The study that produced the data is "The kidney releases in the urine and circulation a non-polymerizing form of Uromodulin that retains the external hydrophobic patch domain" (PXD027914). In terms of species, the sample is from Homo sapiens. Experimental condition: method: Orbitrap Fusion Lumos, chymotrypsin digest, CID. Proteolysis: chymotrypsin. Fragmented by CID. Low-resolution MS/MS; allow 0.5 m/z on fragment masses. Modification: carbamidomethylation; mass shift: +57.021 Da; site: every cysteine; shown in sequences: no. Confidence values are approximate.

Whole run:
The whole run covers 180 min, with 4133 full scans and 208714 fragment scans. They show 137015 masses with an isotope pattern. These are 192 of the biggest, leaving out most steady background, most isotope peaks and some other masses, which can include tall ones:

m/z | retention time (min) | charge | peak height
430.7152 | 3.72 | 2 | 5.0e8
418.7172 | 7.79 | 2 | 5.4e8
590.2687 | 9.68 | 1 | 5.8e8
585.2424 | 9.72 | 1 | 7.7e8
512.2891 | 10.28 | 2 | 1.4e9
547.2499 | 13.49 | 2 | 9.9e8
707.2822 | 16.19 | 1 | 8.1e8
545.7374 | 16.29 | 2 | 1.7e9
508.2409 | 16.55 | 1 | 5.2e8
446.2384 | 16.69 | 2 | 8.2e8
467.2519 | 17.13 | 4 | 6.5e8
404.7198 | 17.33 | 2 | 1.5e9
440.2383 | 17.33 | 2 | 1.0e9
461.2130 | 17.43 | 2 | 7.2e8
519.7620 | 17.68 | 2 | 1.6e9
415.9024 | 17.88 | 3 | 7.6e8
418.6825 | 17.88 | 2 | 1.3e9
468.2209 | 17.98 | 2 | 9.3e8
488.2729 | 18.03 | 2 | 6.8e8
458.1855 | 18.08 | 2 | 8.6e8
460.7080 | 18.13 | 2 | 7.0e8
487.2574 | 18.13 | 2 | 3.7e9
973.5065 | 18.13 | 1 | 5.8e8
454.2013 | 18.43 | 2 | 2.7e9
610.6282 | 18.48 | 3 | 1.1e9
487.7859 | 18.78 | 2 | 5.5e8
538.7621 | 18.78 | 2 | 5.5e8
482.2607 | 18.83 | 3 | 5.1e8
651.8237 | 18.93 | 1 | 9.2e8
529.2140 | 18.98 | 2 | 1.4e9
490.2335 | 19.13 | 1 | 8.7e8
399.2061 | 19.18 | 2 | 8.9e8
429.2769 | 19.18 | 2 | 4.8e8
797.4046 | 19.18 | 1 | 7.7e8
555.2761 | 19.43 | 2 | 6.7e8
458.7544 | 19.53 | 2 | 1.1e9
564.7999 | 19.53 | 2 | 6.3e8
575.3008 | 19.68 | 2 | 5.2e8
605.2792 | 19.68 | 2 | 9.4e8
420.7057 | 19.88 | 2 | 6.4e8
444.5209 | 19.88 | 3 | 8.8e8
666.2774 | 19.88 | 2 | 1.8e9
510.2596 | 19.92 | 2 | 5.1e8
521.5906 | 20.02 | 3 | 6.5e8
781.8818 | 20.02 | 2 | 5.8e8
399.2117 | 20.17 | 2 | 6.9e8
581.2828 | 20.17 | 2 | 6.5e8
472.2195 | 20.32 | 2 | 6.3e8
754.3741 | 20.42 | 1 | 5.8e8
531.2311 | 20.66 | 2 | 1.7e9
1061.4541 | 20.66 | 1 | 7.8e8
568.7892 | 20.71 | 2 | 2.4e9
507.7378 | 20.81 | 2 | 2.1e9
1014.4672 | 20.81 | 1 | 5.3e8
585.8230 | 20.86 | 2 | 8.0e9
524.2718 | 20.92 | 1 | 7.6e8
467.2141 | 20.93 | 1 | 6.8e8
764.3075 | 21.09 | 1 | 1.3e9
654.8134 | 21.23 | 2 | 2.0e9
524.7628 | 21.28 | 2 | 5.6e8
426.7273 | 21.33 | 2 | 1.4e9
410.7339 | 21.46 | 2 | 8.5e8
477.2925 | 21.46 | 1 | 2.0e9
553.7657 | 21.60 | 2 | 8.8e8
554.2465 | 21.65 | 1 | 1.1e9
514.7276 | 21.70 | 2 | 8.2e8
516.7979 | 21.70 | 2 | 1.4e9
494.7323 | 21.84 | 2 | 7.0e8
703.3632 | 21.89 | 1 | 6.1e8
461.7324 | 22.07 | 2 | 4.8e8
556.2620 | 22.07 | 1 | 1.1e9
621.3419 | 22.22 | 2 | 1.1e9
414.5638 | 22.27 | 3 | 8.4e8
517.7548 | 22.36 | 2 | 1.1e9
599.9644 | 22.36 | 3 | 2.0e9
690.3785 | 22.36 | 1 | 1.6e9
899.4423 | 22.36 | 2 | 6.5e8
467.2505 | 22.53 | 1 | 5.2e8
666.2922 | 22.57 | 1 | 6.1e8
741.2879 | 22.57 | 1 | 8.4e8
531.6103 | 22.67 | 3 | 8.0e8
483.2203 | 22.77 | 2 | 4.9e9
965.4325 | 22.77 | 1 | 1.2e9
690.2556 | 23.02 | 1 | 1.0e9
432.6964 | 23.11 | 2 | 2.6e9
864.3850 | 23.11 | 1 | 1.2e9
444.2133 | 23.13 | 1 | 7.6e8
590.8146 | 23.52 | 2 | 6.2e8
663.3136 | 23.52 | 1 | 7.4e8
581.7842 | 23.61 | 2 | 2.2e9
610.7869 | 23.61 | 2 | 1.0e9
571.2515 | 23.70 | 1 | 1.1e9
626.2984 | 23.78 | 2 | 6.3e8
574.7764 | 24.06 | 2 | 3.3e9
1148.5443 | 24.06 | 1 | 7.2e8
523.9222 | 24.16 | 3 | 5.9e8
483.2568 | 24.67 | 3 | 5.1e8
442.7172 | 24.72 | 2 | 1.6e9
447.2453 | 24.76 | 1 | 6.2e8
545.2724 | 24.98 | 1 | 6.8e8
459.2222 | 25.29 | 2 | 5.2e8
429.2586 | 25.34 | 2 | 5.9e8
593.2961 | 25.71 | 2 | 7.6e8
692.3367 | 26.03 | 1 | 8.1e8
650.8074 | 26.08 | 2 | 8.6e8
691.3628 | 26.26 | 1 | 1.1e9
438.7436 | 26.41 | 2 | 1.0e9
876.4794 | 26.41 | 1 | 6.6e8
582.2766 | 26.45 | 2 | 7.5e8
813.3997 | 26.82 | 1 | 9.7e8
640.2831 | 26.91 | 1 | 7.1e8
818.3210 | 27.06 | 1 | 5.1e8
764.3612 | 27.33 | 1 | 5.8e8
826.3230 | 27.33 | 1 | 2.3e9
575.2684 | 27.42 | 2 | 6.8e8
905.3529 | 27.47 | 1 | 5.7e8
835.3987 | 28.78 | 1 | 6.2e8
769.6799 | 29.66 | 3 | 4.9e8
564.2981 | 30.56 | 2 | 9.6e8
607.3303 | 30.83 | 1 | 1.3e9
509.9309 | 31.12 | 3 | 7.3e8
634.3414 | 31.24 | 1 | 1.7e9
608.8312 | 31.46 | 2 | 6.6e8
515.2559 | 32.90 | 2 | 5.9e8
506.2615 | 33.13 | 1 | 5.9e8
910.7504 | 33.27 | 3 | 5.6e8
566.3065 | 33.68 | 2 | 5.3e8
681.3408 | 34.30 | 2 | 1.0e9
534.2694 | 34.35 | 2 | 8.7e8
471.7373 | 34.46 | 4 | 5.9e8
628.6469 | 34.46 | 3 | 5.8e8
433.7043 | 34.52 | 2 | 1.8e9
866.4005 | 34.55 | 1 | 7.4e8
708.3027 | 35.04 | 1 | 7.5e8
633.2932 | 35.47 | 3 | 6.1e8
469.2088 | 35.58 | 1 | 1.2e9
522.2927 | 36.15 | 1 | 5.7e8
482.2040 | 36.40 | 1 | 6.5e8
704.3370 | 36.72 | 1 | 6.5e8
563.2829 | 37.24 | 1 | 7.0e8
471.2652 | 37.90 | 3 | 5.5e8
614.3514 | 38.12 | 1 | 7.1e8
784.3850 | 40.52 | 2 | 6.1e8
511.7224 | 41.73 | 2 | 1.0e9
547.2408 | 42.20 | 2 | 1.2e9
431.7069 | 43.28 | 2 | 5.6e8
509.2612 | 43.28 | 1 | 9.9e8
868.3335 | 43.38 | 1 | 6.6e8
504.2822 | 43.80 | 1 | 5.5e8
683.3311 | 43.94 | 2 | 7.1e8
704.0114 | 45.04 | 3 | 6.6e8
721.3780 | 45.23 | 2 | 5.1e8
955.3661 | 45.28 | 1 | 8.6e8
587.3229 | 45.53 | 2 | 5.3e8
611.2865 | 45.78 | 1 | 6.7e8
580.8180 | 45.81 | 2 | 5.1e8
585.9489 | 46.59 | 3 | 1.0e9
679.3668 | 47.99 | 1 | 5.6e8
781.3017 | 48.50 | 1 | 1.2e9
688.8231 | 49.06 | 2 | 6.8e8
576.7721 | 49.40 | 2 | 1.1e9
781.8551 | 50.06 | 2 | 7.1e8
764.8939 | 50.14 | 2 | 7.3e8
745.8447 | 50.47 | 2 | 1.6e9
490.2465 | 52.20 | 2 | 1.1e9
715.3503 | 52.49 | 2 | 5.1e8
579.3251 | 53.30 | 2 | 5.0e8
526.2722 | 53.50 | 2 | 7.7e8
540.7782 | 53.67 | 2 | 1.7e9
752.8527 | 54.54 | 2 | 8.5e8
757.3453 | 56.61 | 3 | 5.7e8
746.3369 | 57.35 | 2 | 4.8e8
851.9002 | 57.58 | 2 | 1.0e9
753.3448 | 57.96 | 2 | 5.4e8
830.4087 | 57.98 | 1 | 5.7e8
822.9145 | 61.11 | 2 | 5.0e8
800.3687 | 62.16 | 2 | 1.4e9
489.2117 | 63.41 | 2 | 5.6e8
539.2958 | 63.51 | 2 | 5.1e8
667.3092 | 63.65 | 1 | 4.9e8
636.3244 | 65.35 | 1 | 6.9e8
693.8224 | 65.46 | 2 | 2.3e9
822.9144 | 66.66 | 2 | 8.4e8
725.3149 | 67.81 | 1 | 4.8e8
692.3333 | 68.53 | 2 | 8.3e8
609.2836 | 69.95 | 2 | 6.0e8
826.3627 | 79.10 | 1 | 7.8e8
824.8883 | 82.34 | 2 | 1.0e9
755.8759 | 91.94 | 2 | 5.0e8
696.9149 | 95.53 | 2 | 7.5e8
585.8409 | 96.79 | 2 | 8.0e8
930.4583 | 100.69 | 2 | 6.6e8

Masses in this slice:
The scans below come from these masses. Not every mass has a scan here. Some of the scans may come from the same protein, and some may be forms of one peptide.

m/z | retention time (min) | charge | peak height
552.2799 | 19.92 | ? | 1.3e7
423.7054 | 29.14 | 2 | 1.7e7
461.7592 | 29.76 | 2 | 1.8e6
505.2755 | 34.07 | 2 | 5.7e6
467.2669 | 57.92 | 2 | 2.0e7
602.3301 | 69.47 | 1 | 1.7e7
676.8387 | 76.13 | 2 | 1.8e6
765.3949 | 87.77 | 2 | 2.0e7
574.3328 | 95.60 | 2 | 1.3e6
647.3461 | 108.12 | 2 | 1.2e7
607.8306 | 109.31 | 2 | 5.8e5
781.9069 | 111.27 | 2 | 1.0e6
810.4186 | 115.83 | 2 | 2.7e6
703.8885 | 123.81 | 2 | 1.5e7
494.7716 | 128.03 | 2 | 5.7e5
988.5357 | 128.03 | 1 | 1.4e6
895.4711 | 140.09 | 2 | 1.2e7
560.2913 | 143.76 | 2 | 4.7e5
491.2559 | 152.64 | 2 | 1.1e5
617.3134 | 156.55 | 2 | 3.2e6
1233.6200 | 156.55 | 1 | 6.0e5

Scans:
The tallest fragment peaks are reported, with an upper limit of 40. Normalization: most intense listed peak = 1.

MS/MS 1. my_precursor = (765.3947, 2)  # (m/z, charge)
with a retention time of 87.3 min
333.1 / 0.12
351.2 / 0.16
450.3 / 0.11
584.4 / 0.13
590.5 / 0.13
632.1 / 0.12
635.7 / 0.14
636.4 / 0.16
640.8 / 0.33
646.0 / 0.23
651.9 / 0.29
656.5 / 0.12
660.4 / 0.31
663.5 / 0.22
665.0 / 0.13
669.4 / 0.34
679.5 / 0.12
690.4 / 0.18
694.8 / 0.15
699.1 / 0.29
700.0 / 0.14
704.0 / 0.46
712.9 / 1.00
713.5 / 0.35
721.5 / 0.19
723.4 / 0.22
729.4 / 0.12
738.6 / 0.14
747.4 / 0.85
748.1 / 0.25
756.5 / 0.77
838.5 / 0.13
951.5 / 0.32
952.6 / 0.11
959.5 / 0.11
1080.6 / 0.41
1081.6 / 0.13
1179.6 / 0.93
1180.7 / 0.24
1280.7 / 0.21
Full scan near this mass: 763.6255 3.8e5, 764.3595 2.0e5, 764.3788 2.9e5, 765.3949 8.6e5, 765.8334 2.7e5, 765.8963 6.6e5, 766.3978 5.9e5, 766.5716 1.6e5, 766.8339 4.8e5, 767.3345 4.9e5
Top hit: GGLPRLEDLEVTGSS
Conf.: 99%
Other possibilities: none
From: Carboxypeptidase N subunit 2 (CPN2, P22792)
Annotation:
y4-H2O	333.1
y4	351.2
y5	450.3
b11^2	590.5
b12^2	640.8
y12^2	651.9
b13^2	669.4
b14^2	712.9
b7	723.4
prec-H2O^2	756.5
b8	838.5
b9	951.5
b9 M+1	952.6
b10	1080.6
b10 M+1	1081.6
b11	1179.6
b11 M+1	1180.7
b12	1280.7

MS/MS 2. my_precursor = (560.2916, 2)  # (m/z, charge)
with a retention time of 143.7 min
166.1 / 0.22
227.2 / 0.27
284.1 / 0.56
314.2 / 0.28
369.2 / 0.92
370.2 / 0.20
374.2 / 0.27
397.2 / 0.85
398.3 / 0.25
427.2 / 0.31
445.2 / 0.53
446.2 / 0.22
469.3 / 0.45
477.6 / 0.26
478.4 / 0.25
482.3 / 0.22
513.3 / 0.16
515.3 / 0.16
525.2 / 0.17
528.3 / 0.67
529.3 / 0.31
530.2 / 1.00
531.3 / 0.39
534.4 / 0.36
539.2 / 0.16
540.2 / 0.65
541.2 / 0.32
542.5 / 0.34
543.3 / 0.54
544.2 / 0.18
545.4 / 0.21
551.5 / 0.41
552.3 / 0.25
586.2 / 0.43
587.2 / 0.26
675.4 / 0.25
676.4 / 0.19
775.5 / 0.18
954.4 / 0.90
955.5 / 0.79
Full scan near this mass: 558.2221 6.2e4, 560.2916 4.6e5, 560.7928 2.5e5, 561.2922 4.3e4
Top hit: MLEALPEGLF
Conf.: 75%
Other possibilities: anything else - 25%
From: Carboxypeptidase N subunit 2 (CPN2, P22792), if the peptide is right
Annotation:
y1	166.1
b2-H2O	227.2
b3	374.2
b4-H2O	427.2
b4	445.2
prec-H2O^2	551.5
y6	675.4
b9	954.4

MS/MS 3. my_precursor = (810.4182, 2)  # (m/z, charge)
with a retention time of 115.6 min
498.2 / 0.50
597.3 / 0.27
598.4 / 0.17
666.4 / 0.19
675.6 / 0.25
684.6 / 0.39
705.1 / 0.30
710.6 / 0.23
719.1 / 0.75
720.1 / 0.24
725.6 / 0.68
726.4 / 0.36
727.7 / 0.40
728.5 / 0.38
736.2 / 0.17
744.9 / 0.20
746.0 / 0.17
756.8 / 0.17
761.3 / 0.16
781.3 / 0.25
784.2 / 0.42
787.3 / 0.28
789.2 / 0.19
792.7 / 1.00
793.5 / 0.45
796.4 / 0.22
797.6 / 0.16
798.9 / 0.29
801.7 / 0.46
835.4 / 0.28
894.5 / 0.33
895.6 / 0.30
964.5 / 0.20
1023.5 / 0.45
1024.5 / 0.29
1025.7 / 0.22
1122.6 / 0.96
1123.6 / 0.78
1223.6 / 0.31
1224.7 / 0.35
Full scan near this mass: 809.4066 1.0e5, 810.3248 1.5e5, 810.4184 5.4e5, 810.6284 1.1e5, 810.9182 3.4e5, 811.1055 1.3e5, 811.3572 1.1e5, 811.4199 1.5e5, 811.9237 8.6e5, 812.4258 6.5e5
Top hit: GLPRLEDLEVTGSSF
Conf.: 99%
Other possibilities: none
From: Carboxypeptidase N subunit 2 (CPN2, P22792)
Annotation:
y5	498.2
y6	597.3
b6	666.4
y13^2	725.6
y7	726.4
b7	781.3
prec-H2O^2	801.7
b8	894.5
b9	1023.5
b9 M+1	1024.5
b10	1122.6
b10 M+1	1123.6
b11	1223.6

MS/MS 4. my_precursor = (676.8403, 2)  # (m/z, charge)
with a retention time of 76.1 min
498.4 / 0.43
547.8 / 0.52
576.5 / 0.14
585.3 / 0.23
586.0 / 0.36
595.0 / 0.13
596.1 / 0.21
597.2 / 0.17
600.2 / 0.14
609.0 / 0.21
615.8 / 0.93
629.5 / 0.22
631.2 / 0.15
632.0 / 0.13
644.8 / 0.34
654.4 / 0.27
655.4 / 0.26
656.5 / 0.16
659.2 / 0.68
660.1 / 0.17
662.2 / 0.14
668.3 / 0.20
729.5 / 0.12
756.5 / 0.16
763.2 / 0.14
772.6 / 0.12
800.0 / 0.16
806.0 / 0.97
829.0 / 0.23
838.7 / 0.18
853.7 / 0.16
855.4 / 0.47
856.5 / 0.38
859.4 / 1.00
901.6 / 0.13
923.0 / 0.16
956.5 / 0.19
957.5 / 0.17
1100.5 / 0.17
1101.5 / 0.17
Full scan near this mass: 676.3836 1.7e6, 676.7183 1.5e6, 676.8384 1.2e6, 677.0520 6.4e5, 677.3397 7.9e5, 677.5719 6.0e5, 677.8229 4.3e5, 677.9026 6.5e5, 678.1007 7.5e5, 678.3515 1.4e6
Relative to scan 3, the neutral mass is about 267.16 Da lighter. Shared peaks include that scan's y6. Shifted by that mass: scan 3's b9 to 756.5 (b6 here), b10 to 855.4 (b7 here), b11 to 956.5 (b8 here).
Top hit: RLEDLEVTGSSF
Conf.: 60%
Other possibilities: anything else - 40%
From: Carboxypeptidase N subunit 2 (CPN2, P22792), if the peptide is right
Annotation:
y5 or b9-H2O^2	498.4
y6	597.2
b6	756.5
b7	855.4
b8	956.5
b10	1100.5

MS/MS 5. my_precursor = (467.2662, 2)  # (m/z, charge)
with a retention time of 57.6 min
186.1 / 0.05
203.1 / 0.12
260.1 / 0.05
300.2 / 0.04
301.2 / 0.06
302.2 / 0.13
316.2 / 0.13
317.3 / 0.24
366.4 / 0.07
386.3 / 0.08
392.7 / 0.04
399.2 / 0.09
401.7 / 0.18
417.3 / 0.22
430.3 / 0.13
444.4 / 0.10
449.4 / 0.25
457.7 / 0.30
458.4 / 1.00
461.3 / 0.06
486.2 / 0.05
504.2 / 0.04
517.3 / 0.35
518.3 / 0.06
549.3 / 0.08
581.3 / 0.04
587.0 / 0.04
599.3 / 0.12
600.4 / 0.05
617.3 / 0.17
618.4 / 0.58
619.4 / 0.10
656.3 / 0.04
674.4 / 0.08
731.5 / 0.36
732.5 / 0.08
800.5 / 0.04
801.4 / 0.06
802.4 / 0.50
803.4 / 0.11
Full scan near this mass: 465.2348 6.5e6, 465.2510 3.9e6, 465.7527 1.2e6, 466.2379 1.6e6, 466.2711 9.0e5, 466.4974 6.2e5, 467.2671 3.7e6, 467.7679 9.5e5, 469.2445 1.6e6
Top hit: SN[Deamidated]LTSLGKL
Conf.: 90%
Other possibilities: none
From: Carboxypeptidase N subunit 2 (CPN2, P22792)
Annotation:
b2-NH3	186.1
b2	203.1
y2	260.1
y3-NH3	300.2
b3	316.2
y3	317.3
y7^2	366.4
b4-H2O	399.2
b8^2	401.7
b4	417.3
y4	430.3
prec-H2O^2	458.4
b5-H2O	486.2
b5	504.2
y5	517.3
y5 M+1	518.3
b6-H2O	599.3
b6	617.3
y6	618.4
y6 M+1	619.4
b7-H2O	656.3
b7	674.4
y7	731.5
y7 M+1	732.5
b8	802.4
b8 M+1	803.4

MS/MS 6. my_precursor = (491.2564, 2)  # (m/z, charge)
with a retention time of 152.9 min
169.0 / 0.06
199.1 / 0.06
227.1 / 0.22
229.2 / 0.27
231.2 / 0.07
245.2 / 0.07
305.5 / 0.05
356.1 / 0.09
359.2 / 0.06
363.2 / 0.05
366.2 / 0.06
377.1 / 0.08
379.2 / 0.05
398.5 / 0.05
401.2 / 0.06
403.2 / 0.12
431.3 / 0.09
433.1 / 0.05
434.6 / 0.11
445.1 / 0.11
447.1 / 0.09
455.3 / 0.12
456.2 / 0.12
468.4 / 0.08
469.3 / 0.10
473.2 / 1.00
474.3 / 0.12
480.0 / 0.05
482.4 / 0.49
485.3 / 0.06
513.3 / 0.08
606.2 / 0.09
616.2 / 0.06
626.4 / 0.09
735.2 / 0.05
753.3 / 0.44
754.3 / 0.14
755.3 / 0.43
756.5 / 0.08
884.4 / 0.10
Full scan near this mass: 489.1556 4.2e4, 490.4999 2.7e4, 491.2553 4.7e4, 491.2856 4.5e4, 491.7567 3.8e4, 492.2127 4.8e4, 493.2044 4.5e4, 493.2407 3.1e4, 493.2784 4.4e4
Top hit: PEELFHPL
Conf.: 99%
Other possibilities: none
From: Carboxypeptidase N subunit 2 (CPN2, P22792) (or a close relative)
Annotation:
a2	199.1
b2	227.1
y2	229.2
b3	356.1
y3	366.2
b4	469.3
prec-H2O^2	482.4
y4	513.3
b5	616.2
y5	626.4
b6-H2O	735.2
b6	753.3
b6 M+1	754.3
y6	755.3
y6 M+1	756.5
y7	884.4

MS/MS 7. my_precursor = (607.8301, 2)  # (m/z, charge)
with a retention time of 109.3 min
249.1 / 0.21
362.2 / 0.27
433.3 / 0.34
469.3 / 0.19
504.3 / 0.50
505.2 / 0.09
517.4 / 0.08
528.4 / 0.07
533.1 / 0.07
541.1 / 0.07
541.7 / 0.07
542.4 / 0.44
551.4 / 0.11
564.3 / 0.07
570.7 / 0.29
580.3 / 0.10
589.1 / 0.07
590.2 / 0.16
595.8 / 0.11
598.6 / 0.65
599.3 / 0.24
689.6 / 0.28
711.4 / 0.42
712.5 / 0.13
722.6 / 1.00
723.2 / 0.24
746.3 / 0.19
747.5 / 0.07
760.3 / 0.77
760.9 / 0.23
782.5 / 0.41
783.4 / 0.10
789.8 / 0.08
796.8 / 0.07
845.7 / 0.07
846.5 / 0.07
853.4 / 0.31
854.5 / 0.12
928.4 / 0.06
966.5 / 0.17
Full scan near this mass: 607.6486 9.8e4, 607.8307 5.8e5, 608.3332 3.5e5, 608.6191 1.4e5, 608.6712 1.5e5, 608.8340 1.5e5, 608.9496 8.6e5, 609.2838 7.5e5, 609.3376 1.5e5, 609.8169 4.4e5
Top hit: [Gln->pyro-Glu]-QHLAALESLHL
Conf.: 99%
Other possibilities: none
From: Carboxypeptidase N subunit 2 (CPN2, P22792)
Annotation:
b2	249.1
b3	362.2
b4	433.3
y4	469.3
b5	504.3
b5 M+1	505.2
b10^2	542.4
y5-H2O	580.3
y6	711.4
y6 M+1	712.5
b7	746.3
y7	782.5
y7 M+1	783.4
y8	853.4
y8 M+1	854.5
b9-H2O	928.4
y9	966.5

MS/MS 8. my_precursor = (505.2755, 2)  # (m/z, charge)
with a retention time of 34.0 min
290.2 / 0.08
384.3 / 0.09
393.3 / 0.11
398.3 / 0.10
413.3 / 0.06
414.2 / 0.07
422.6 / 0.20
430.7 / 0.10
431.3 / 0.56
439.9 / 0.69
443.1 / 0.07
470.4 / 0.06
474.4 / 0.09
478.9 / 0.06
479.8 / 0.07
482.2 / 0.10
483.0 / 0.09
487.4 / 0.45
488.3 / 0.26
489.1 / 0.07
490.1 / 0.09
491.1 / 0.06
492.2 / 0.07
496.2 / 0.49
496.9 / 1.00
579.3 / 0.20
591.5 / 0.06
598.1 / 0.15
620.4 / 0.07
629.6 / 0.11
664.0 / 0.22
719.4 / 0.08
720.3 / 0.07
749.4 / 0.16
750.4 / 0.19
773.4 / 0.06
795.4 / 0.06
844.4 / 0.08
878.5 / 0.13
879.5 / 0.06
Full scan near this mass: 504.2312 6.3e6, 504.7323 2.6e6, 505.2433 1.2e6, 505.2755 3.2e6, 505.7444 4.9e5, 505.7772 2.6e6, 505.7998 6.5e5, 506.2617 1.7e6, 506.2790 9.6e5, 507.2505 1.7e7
Top hit: SLHLQGNQL
Conf.: 60%
Other possibilities: anything else - 40%
From: Carboxypeptidase N subunit 2 (CPN2, P22792), if the peptide is right
Annotation:
y4-H2O	413.3
y4-NH3	414.2
y4	431.3
b8^2	439.9
prec-H2O^2	496.2
b5	579.3
b7	750.4
b8	878.5
b8 M+1	879.5

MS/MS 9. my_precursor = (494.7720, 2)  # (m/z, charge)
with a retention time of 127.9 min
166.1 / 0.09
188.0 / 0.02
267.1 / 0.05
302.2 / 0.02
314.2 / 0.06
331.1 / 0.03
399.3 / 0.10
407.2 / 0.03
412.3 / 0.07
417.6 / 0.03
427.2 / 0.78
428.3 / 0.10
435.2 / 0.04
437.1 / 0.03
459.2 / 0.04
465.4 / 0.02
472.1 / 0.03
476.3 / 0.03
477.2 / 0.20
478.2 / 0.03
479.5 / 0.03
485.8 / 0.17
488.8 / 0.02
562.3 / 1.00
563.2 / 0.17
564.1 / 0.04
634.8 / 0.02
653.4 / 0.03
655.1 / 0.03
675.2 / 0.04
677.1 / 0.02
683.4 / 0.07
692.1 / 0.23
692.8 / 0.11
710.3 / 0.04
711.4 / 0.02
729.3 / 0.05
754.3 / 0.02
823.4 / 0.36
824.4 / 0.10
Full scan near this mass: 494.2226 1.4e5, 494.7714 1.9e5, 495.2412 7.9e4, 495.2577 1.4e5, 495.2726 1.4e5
Top hit: LEALPEGLF
Conf.: 99%
Other possibilities: none
From: Carboxypeptidase N subunit 2 (CPN2, P22792)
Annotation:
y1	166.1
b3	314.2
a4	399.3
b4	427.2
b4 M+1	428.3
prec-H2O^2	485.8
y5	562.3
y5 M+1	563.2
b6	653.4
b7	710.3
b7 M+1	711.4
b8	823.4
b8 M+1	824.4

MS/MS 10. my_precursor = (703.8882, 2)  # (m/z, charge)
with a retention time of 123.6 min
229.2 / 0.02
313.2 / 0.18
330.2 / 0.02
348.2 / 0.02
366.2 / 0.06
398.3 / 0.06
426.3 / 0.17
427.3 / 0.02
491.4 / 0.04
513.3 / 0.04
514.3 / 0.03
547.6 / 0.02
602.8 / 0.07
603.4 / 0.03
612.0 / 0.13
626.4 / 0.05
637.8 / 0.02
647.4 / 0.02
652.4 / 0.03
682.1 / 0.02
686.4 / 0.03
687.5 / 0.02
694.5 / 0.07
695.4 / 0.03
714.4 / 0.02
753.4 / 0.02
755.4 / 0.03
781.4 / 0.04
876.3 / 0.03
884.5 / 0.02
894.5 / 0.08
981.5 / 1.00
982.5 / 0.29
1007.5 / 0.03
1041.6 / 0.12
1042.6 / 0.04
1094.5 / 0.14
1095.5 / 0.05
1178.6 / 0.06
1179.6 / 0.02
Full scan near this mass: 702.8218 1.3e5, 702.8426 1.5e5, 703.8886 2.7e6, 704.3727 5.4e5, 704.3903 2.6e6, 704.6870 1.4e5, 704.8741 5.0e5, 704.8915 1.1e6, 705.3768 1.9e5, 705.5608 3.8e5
Compared with scan 6, the neutral mass is about 425.26 Da heavier. The peaks in common include that scan's y2, y3, y4, y5, y6 and y7. Moved by the same mass: scan 6's b2 to 652.4 (b6 here), b3 to 781.4 (b7 here), b4 to 894.5 (b8 here), b5 to 1041.6 (b9 here), b6 to 1178.6 (b10 here).
Top hit: LAQLPEELFHPL
Conf.: 99%
Other possibilities: none
From: Carboxypeptidase N subunit 2 (CPN2, P22792)
Annotation:
y2	229.2
b3	313.2
y3-H2O	348.2
y3	366.2
a4	398.3
b4	426.3
b4 M+1	427.3
y8^2	491.4
y4	513.3
y10-H2O^2	602.8
y10^2	612.0
y5	626.4
y11^2	647.4
b6	652.4
a7	753.4
y6	755.4
b7	781.4
y7	884.5
b8	894.5
y8	981.5
y8 M+1	982.5
b9	1041.6
b9 M+1	1042.6
y9	1094.5
y9 M+1	1095.5
b10	1178.6
b10 M+1	1179.6

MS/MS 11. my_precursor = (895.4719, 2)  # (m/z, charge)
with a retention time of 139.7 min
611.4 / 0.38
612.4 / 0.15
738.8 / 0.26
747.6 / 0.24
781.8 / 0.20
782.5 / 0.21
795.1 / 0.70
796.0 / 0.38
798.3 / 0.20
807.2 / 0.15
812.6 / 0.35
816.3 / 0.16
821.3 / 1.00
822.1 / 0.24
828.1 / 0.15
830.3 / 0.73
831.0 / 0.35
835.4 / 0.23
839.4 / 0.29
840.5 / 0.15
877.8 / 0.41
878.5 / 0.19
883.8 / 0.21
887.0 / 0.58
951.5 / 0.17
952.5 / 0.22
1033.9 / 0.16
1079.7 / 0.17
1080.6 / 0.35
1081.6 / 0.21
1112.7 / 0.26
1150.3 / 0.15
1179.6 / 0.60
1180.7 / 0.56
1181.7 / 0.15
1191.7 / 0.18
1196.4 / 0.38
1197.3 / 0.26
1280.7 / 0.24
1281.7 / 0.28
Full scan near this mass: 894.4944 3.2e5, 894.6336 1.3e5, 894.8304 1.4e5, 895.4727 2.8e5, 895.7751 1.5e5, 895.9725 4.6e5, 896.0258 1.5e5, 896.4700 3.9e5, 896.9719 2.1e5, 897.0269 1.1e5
Compared with scan 1, the neutral mass is about 260.15 Da heavier. Shared peaks include scan 1's b9, b10, b11 and b12. Shifted by that mass: that scan's y4 to 611.4 (y6 here).
Top hit: GGLPRLEDLEVTGSSFL
Conf.: 99%
Other possibilities: none
From: Carboxypeptidase N subunit 2 (CPN2, P22792)
Annotation:
y6	611.4
y6 M+1	612.4
y8	839.4
y8 M+1	840.5
prec-H2O^2	887.0
b9	951.5
y9	952.5
b10	1080.6
b10 M+1	1081.6
b11	1179.6
b11 M+1	1180.7
b12	1280.7

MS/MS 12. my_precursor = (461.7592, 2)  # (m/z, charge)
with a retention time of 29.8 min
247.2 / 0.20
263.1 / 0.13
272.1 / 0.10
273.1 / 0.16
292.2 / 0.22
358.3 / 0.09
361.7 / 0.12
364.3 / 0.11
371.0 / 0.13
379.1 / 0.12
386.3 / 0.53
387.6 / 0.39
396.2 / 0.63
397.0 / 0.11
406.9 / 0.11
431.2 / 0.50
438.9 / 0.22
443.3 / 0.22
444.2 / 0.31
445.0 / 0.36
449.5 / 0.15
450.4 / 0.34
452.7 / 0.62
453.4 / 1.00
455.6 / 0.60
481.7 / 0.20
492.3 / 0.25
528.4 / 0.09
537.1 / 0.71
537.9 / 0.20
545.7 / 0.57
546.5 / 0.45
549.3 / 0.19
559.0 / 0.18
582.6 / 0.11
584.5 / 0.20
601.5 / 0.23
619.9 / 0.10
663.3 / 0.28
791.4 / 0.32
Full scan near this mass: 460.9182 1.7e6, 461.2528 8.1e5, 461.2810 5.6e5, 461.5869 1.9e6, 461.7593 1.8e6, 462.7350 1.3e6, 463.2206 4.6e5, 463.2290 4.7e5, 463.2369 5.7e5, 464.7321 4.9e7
Top hit: LHLQGNQL
Conf.: 99%
Other possibilities: none
From: Carboxypeptidase N subunit 2 (CPN2, P22792)
Annotation:
b3	364.3
b7^2	396.2
y4	431.2
prec-H2O^2	452.7
b4	492.3
b5	549.3
b6	663.3
b7	791.4

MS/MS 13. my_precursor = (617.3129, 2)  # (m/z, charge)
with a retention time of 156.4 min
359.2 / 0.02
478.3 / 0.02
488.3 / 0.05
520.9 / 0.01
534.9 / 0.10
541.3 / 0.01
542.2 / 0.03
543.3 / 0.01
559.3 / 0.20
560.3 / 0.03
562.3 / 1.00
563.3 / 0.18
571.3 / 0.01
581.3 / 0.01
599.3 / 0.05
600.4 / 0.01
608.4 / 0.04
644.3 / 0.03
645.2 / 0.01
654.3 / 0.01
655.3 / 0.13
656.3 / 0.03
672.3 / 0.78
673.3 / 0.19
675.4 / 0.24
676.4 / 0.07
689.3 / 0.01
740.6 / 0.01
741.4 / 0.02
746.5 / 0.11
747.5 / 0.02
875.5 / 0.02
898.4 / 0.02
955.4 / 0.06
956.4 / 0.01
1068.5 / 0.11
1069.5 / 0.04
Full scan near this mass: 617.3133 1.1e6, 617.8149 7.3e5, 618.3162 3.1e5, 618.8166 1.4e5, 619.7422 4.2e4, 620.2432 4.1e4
Compared with scan 9, the neutral mass is about 245.08 Da heavier. The peaks in common include that scan's y5. Shifted by that mass: that scan's b3 to 559.3 (b5 here), b4 to 672.3 (b6 here), b6 to 898.4 (b8 here), b7 to 955.4 (b9 here), b8 to 1068.5 (b10 here).
Top hit: NMLEALPEGLF
Conf.: 99%
Other possibilities: none
From: Carboxypeptidase N subunit 2 (CPN2, P22792)
Annotation:
b3	359.2
b4	488.3
b5-NH3	542.2
b5-NH3 M+1	543.3
b5	559.3
b5 M+1	560.3
y5	562.3
y5 M+1	563.3
prec-H2O^2	608.4
a6	644.3
b6-H2O	654.3
b6-NH3	655.3
b6-NH3 M+1	656.3
b6	672.3
b6 M+1	673.3
y6	675.4
y6 M+1	676.4
y7	746.5
y7 M+1	747.5
y8	875.5
b8	898.4
b9	955.4
b9 M+1	956.4
b10	1068.5
b10 M+1	1069.5

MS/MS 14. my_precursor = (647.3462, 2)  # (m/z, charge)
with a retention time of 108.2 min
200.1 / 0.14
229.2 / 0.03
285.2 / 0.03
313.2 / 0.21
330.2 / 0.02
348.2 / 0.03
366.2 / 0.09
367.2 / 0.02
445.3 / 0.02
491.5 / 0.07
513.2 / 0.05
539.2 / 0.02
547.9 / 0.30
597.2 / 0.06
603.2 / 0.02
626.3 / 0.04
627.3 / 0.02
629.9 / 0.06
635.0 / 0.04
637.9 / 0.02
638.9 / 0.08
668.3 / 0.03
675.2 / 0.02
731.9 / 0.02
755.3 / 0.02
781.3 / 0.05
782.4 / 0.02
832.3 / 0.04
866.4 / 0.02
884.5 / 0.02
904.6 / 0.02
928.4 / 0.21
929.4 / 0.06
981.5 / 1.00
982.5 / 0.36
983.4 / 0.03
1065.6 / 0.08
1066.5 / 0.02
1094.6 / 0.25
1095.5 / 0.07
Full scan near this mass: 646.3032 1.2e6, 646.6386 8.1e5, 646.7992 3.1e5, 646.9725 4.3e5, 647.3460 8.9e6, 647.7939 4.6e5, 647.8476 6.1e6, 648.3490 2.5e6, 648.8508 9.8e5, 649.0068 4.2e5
Compared with scan 10, the neutral mass is about 113.08 Da lighter. Shared peaks include scan 10's y2, y3, y4, y5, y8, y8^2 and y9. Moved by the same mass: scan 10's b3 to 200.1 (b2 here), b4 to 313.2 (b3 here), b6 to 539.2 (b5 here), b7 to 668.3 (b6 here), b8 to 781.3 (b7 here).
Top hit: AQLPEELFHPL
Conf.: 99%
Other possibilities: none
From: Carboxypeptidase N subunit 2 (CPN2, P22792)
Annotation:
b2	200.1
y2	229.2
a3	285.2
b3	313.2
y3-H2O	348.2
y3	366.2
y3 M+1	367.2
y8^2	491.5
y4	513.2
b5	539.2
y9^2	547.9
y5	626.3
y5 M+1	627.3
b6	668.3
b7	781.3
b7 M+1	782.4
y7-H2O	866.4
b8	928.4
b8 M+1	929.4
y8	981.5
y8 M+1	982.5
b9	1065.6
b9 M+1	1066.5
y9	1094.6
y9 M+1	1095.5

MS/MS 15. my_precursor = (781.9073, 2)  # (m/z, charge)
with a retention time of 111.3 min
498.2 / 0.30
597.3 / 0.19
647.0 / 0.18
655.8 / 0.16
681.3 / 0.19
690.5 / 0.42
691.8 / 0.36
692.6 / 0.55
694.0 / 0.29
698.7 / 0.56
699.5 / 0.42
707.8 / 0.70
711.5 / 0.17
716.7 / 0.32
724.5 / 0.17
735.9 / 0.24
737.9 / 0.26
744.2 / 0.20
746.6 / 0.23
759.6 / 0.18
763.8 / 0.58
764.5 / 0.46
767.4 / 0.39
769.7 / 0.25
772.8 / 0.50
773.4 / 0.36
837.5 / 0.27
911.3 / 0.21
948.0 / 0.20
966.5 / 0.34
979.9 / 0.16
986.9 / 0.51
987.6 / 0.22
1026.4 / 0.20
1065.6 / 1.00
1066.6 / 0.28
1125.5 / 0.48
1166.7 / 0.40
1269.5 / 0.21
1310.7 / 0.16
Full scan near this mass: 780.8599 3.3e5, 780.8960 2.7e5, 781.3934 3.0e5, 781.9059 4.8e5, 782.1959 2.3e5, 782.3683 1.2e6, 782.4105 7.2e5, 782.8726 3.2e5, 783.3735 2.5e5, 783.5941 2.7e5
Relative to scan 3, this peptide measures about 57.02 Da lighter. Recurring here: that scan's y5 and y6. Moved by the same mass: scan 3's b7 to 724.5 (b6 here), b8 to 837.5 (b7 here), b9 to 966.5 (b8 here), b10 to 1065.6 (b9 here), b11 to 1166.7 (b10 here).
Top hit: LPRLEDLEVTGSSF
Conf.: 99%
Other possibilities: none
From: Carboxypeptidase N subunit 2 (CPN2, P22792)
Annotation:
y5	498.2
y6	597.3
b12^2	655.8
b6	724.5
prec-H2O^2	772.8
b7	837.5
b8	966.5
b9	1065.6
b9 M+1	1066.6
b10	1166.7
b12	1310.7

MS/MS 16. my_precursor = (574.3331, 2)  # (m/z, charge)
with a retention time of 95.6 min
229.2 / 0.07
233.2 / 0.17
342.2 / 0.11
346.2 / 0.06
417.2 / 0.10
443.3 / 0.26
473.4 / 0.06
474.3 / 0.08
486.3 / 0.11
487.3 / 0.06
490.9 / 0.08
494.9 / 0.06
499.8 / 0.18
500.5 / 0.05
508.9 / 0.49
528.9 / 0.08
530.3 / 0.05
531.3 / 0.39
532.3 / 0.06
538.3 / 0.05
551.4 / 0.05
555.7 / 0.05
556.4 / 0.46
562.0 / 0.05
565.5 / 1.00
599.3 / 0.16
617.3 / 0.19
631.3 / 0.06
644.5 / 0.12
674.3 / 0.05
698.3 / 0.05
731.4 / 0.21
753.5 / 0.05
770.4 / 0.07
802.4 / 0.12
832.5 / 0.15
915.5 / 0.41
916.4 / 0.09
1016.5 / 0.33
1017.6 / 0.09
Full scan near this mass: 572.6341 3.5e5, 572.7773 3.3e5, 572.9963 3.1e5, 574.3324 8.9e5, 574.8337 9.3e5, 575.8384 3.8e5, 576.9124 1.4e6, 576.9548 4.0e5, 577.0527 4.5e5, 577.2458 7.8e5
Against scan 5, the neutral mass is about 214.13 Da heavier. The peaks in common include scan 5's b4, b6, b7 and b8. Moved by the same mass, divided by the ion's charge: scan 5's b8^2 to 508.9 (b10^2 here), y2 to 474.3 (y4 here), y3 to 531.3 (y5 here), y4 to 644.5 (y6 here), y5 to 731.4 (y7 here).
Top hit: SN[Deamidated]LTSLGKLTL
Conf.: 98%
Other possibilities: none
From: Carboxypeptidase N subunit 2 (CPN2, P22792)
Annotation:
y2	233.2
y3	346.2
b4	417.2
y9^2	473.4
y4	474.3
b5-H2O	486.3
b10^2	508.9
y5	531.3
y5 M+1	532.3
prec-H2O^2	565.5
b6-H2O	599.3
b6	617.3
y6	644.5
b7	674.3
y7	731.4
b8	802.4
y8	832.5
b9	915.5
b9 M+1	916.4
b10	1016.5
b10 M+1	1017.6

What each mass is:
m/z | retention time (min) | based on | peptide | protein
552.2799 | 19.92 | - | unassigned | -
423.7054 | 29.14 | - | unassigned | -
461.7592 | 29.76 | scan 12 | LHLQGNQL | CPN2
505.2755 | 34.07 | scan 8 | SLHLQGNQL (uncertain) | CPN2, if the peptide is right
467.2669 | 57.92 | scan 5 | SN[Deamidated]LTSLGKL | CPN2
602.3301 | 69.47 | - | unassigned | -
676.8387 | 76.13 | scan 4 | RLEDLEVTGSSF (uncertain) | CPN2, if the peptide is right
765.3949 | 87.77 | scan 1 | GGLPRLEDLEVTGSS | CPN2
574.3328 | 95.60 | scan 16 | SN[Deamidated]LTSLGKLTL | CPN2
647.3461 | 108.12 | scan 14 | AQLPEELFHPL | CPN2
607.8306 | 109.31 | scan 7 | [Gln->pyro-Glu]-QHLAALESLHL | CPN2
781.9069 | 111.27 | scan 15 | LPRLEDLEVTGSSF | CPN2
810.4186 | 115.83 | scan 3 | GLPRLEDLEVTGSSF | CPN2
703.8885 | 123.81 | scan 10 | LAQLPEELFHPL | CPN2
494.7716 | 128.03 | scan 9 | LEALPEGLF | CPN2
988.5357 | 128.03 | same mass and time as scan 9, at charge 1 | LEALPEGLF | CPN2
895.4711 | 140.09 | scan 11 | GGLPRLEDLEVTGSSFL | CPN2
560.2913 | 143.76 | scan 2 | MLEALPEGLF (uncertain) | CPN2, if the peptide is right
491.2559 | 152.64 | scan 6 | PEELFHPL | CPN2 (or a close relative)
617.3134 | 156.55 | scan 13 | NMLEALPEGLF | CPN2
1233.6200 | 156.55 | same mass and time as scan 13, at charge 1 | NMLEALPEGLF | CPN2

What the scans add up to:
- Scans 1, 3, 5, 6, 7, 9, 10, 11, 12, 13, 14, 15 and 16: 13 peptides of Carboxypeptidase N subunit 2 (CPN2, P22792). These scans cover residues 94-110, 118-128, 131-157 and 181-192 of its 545 residues. 1 of the peptides could also come from a close relative. Scans 2, 4 and 8 may belong here too.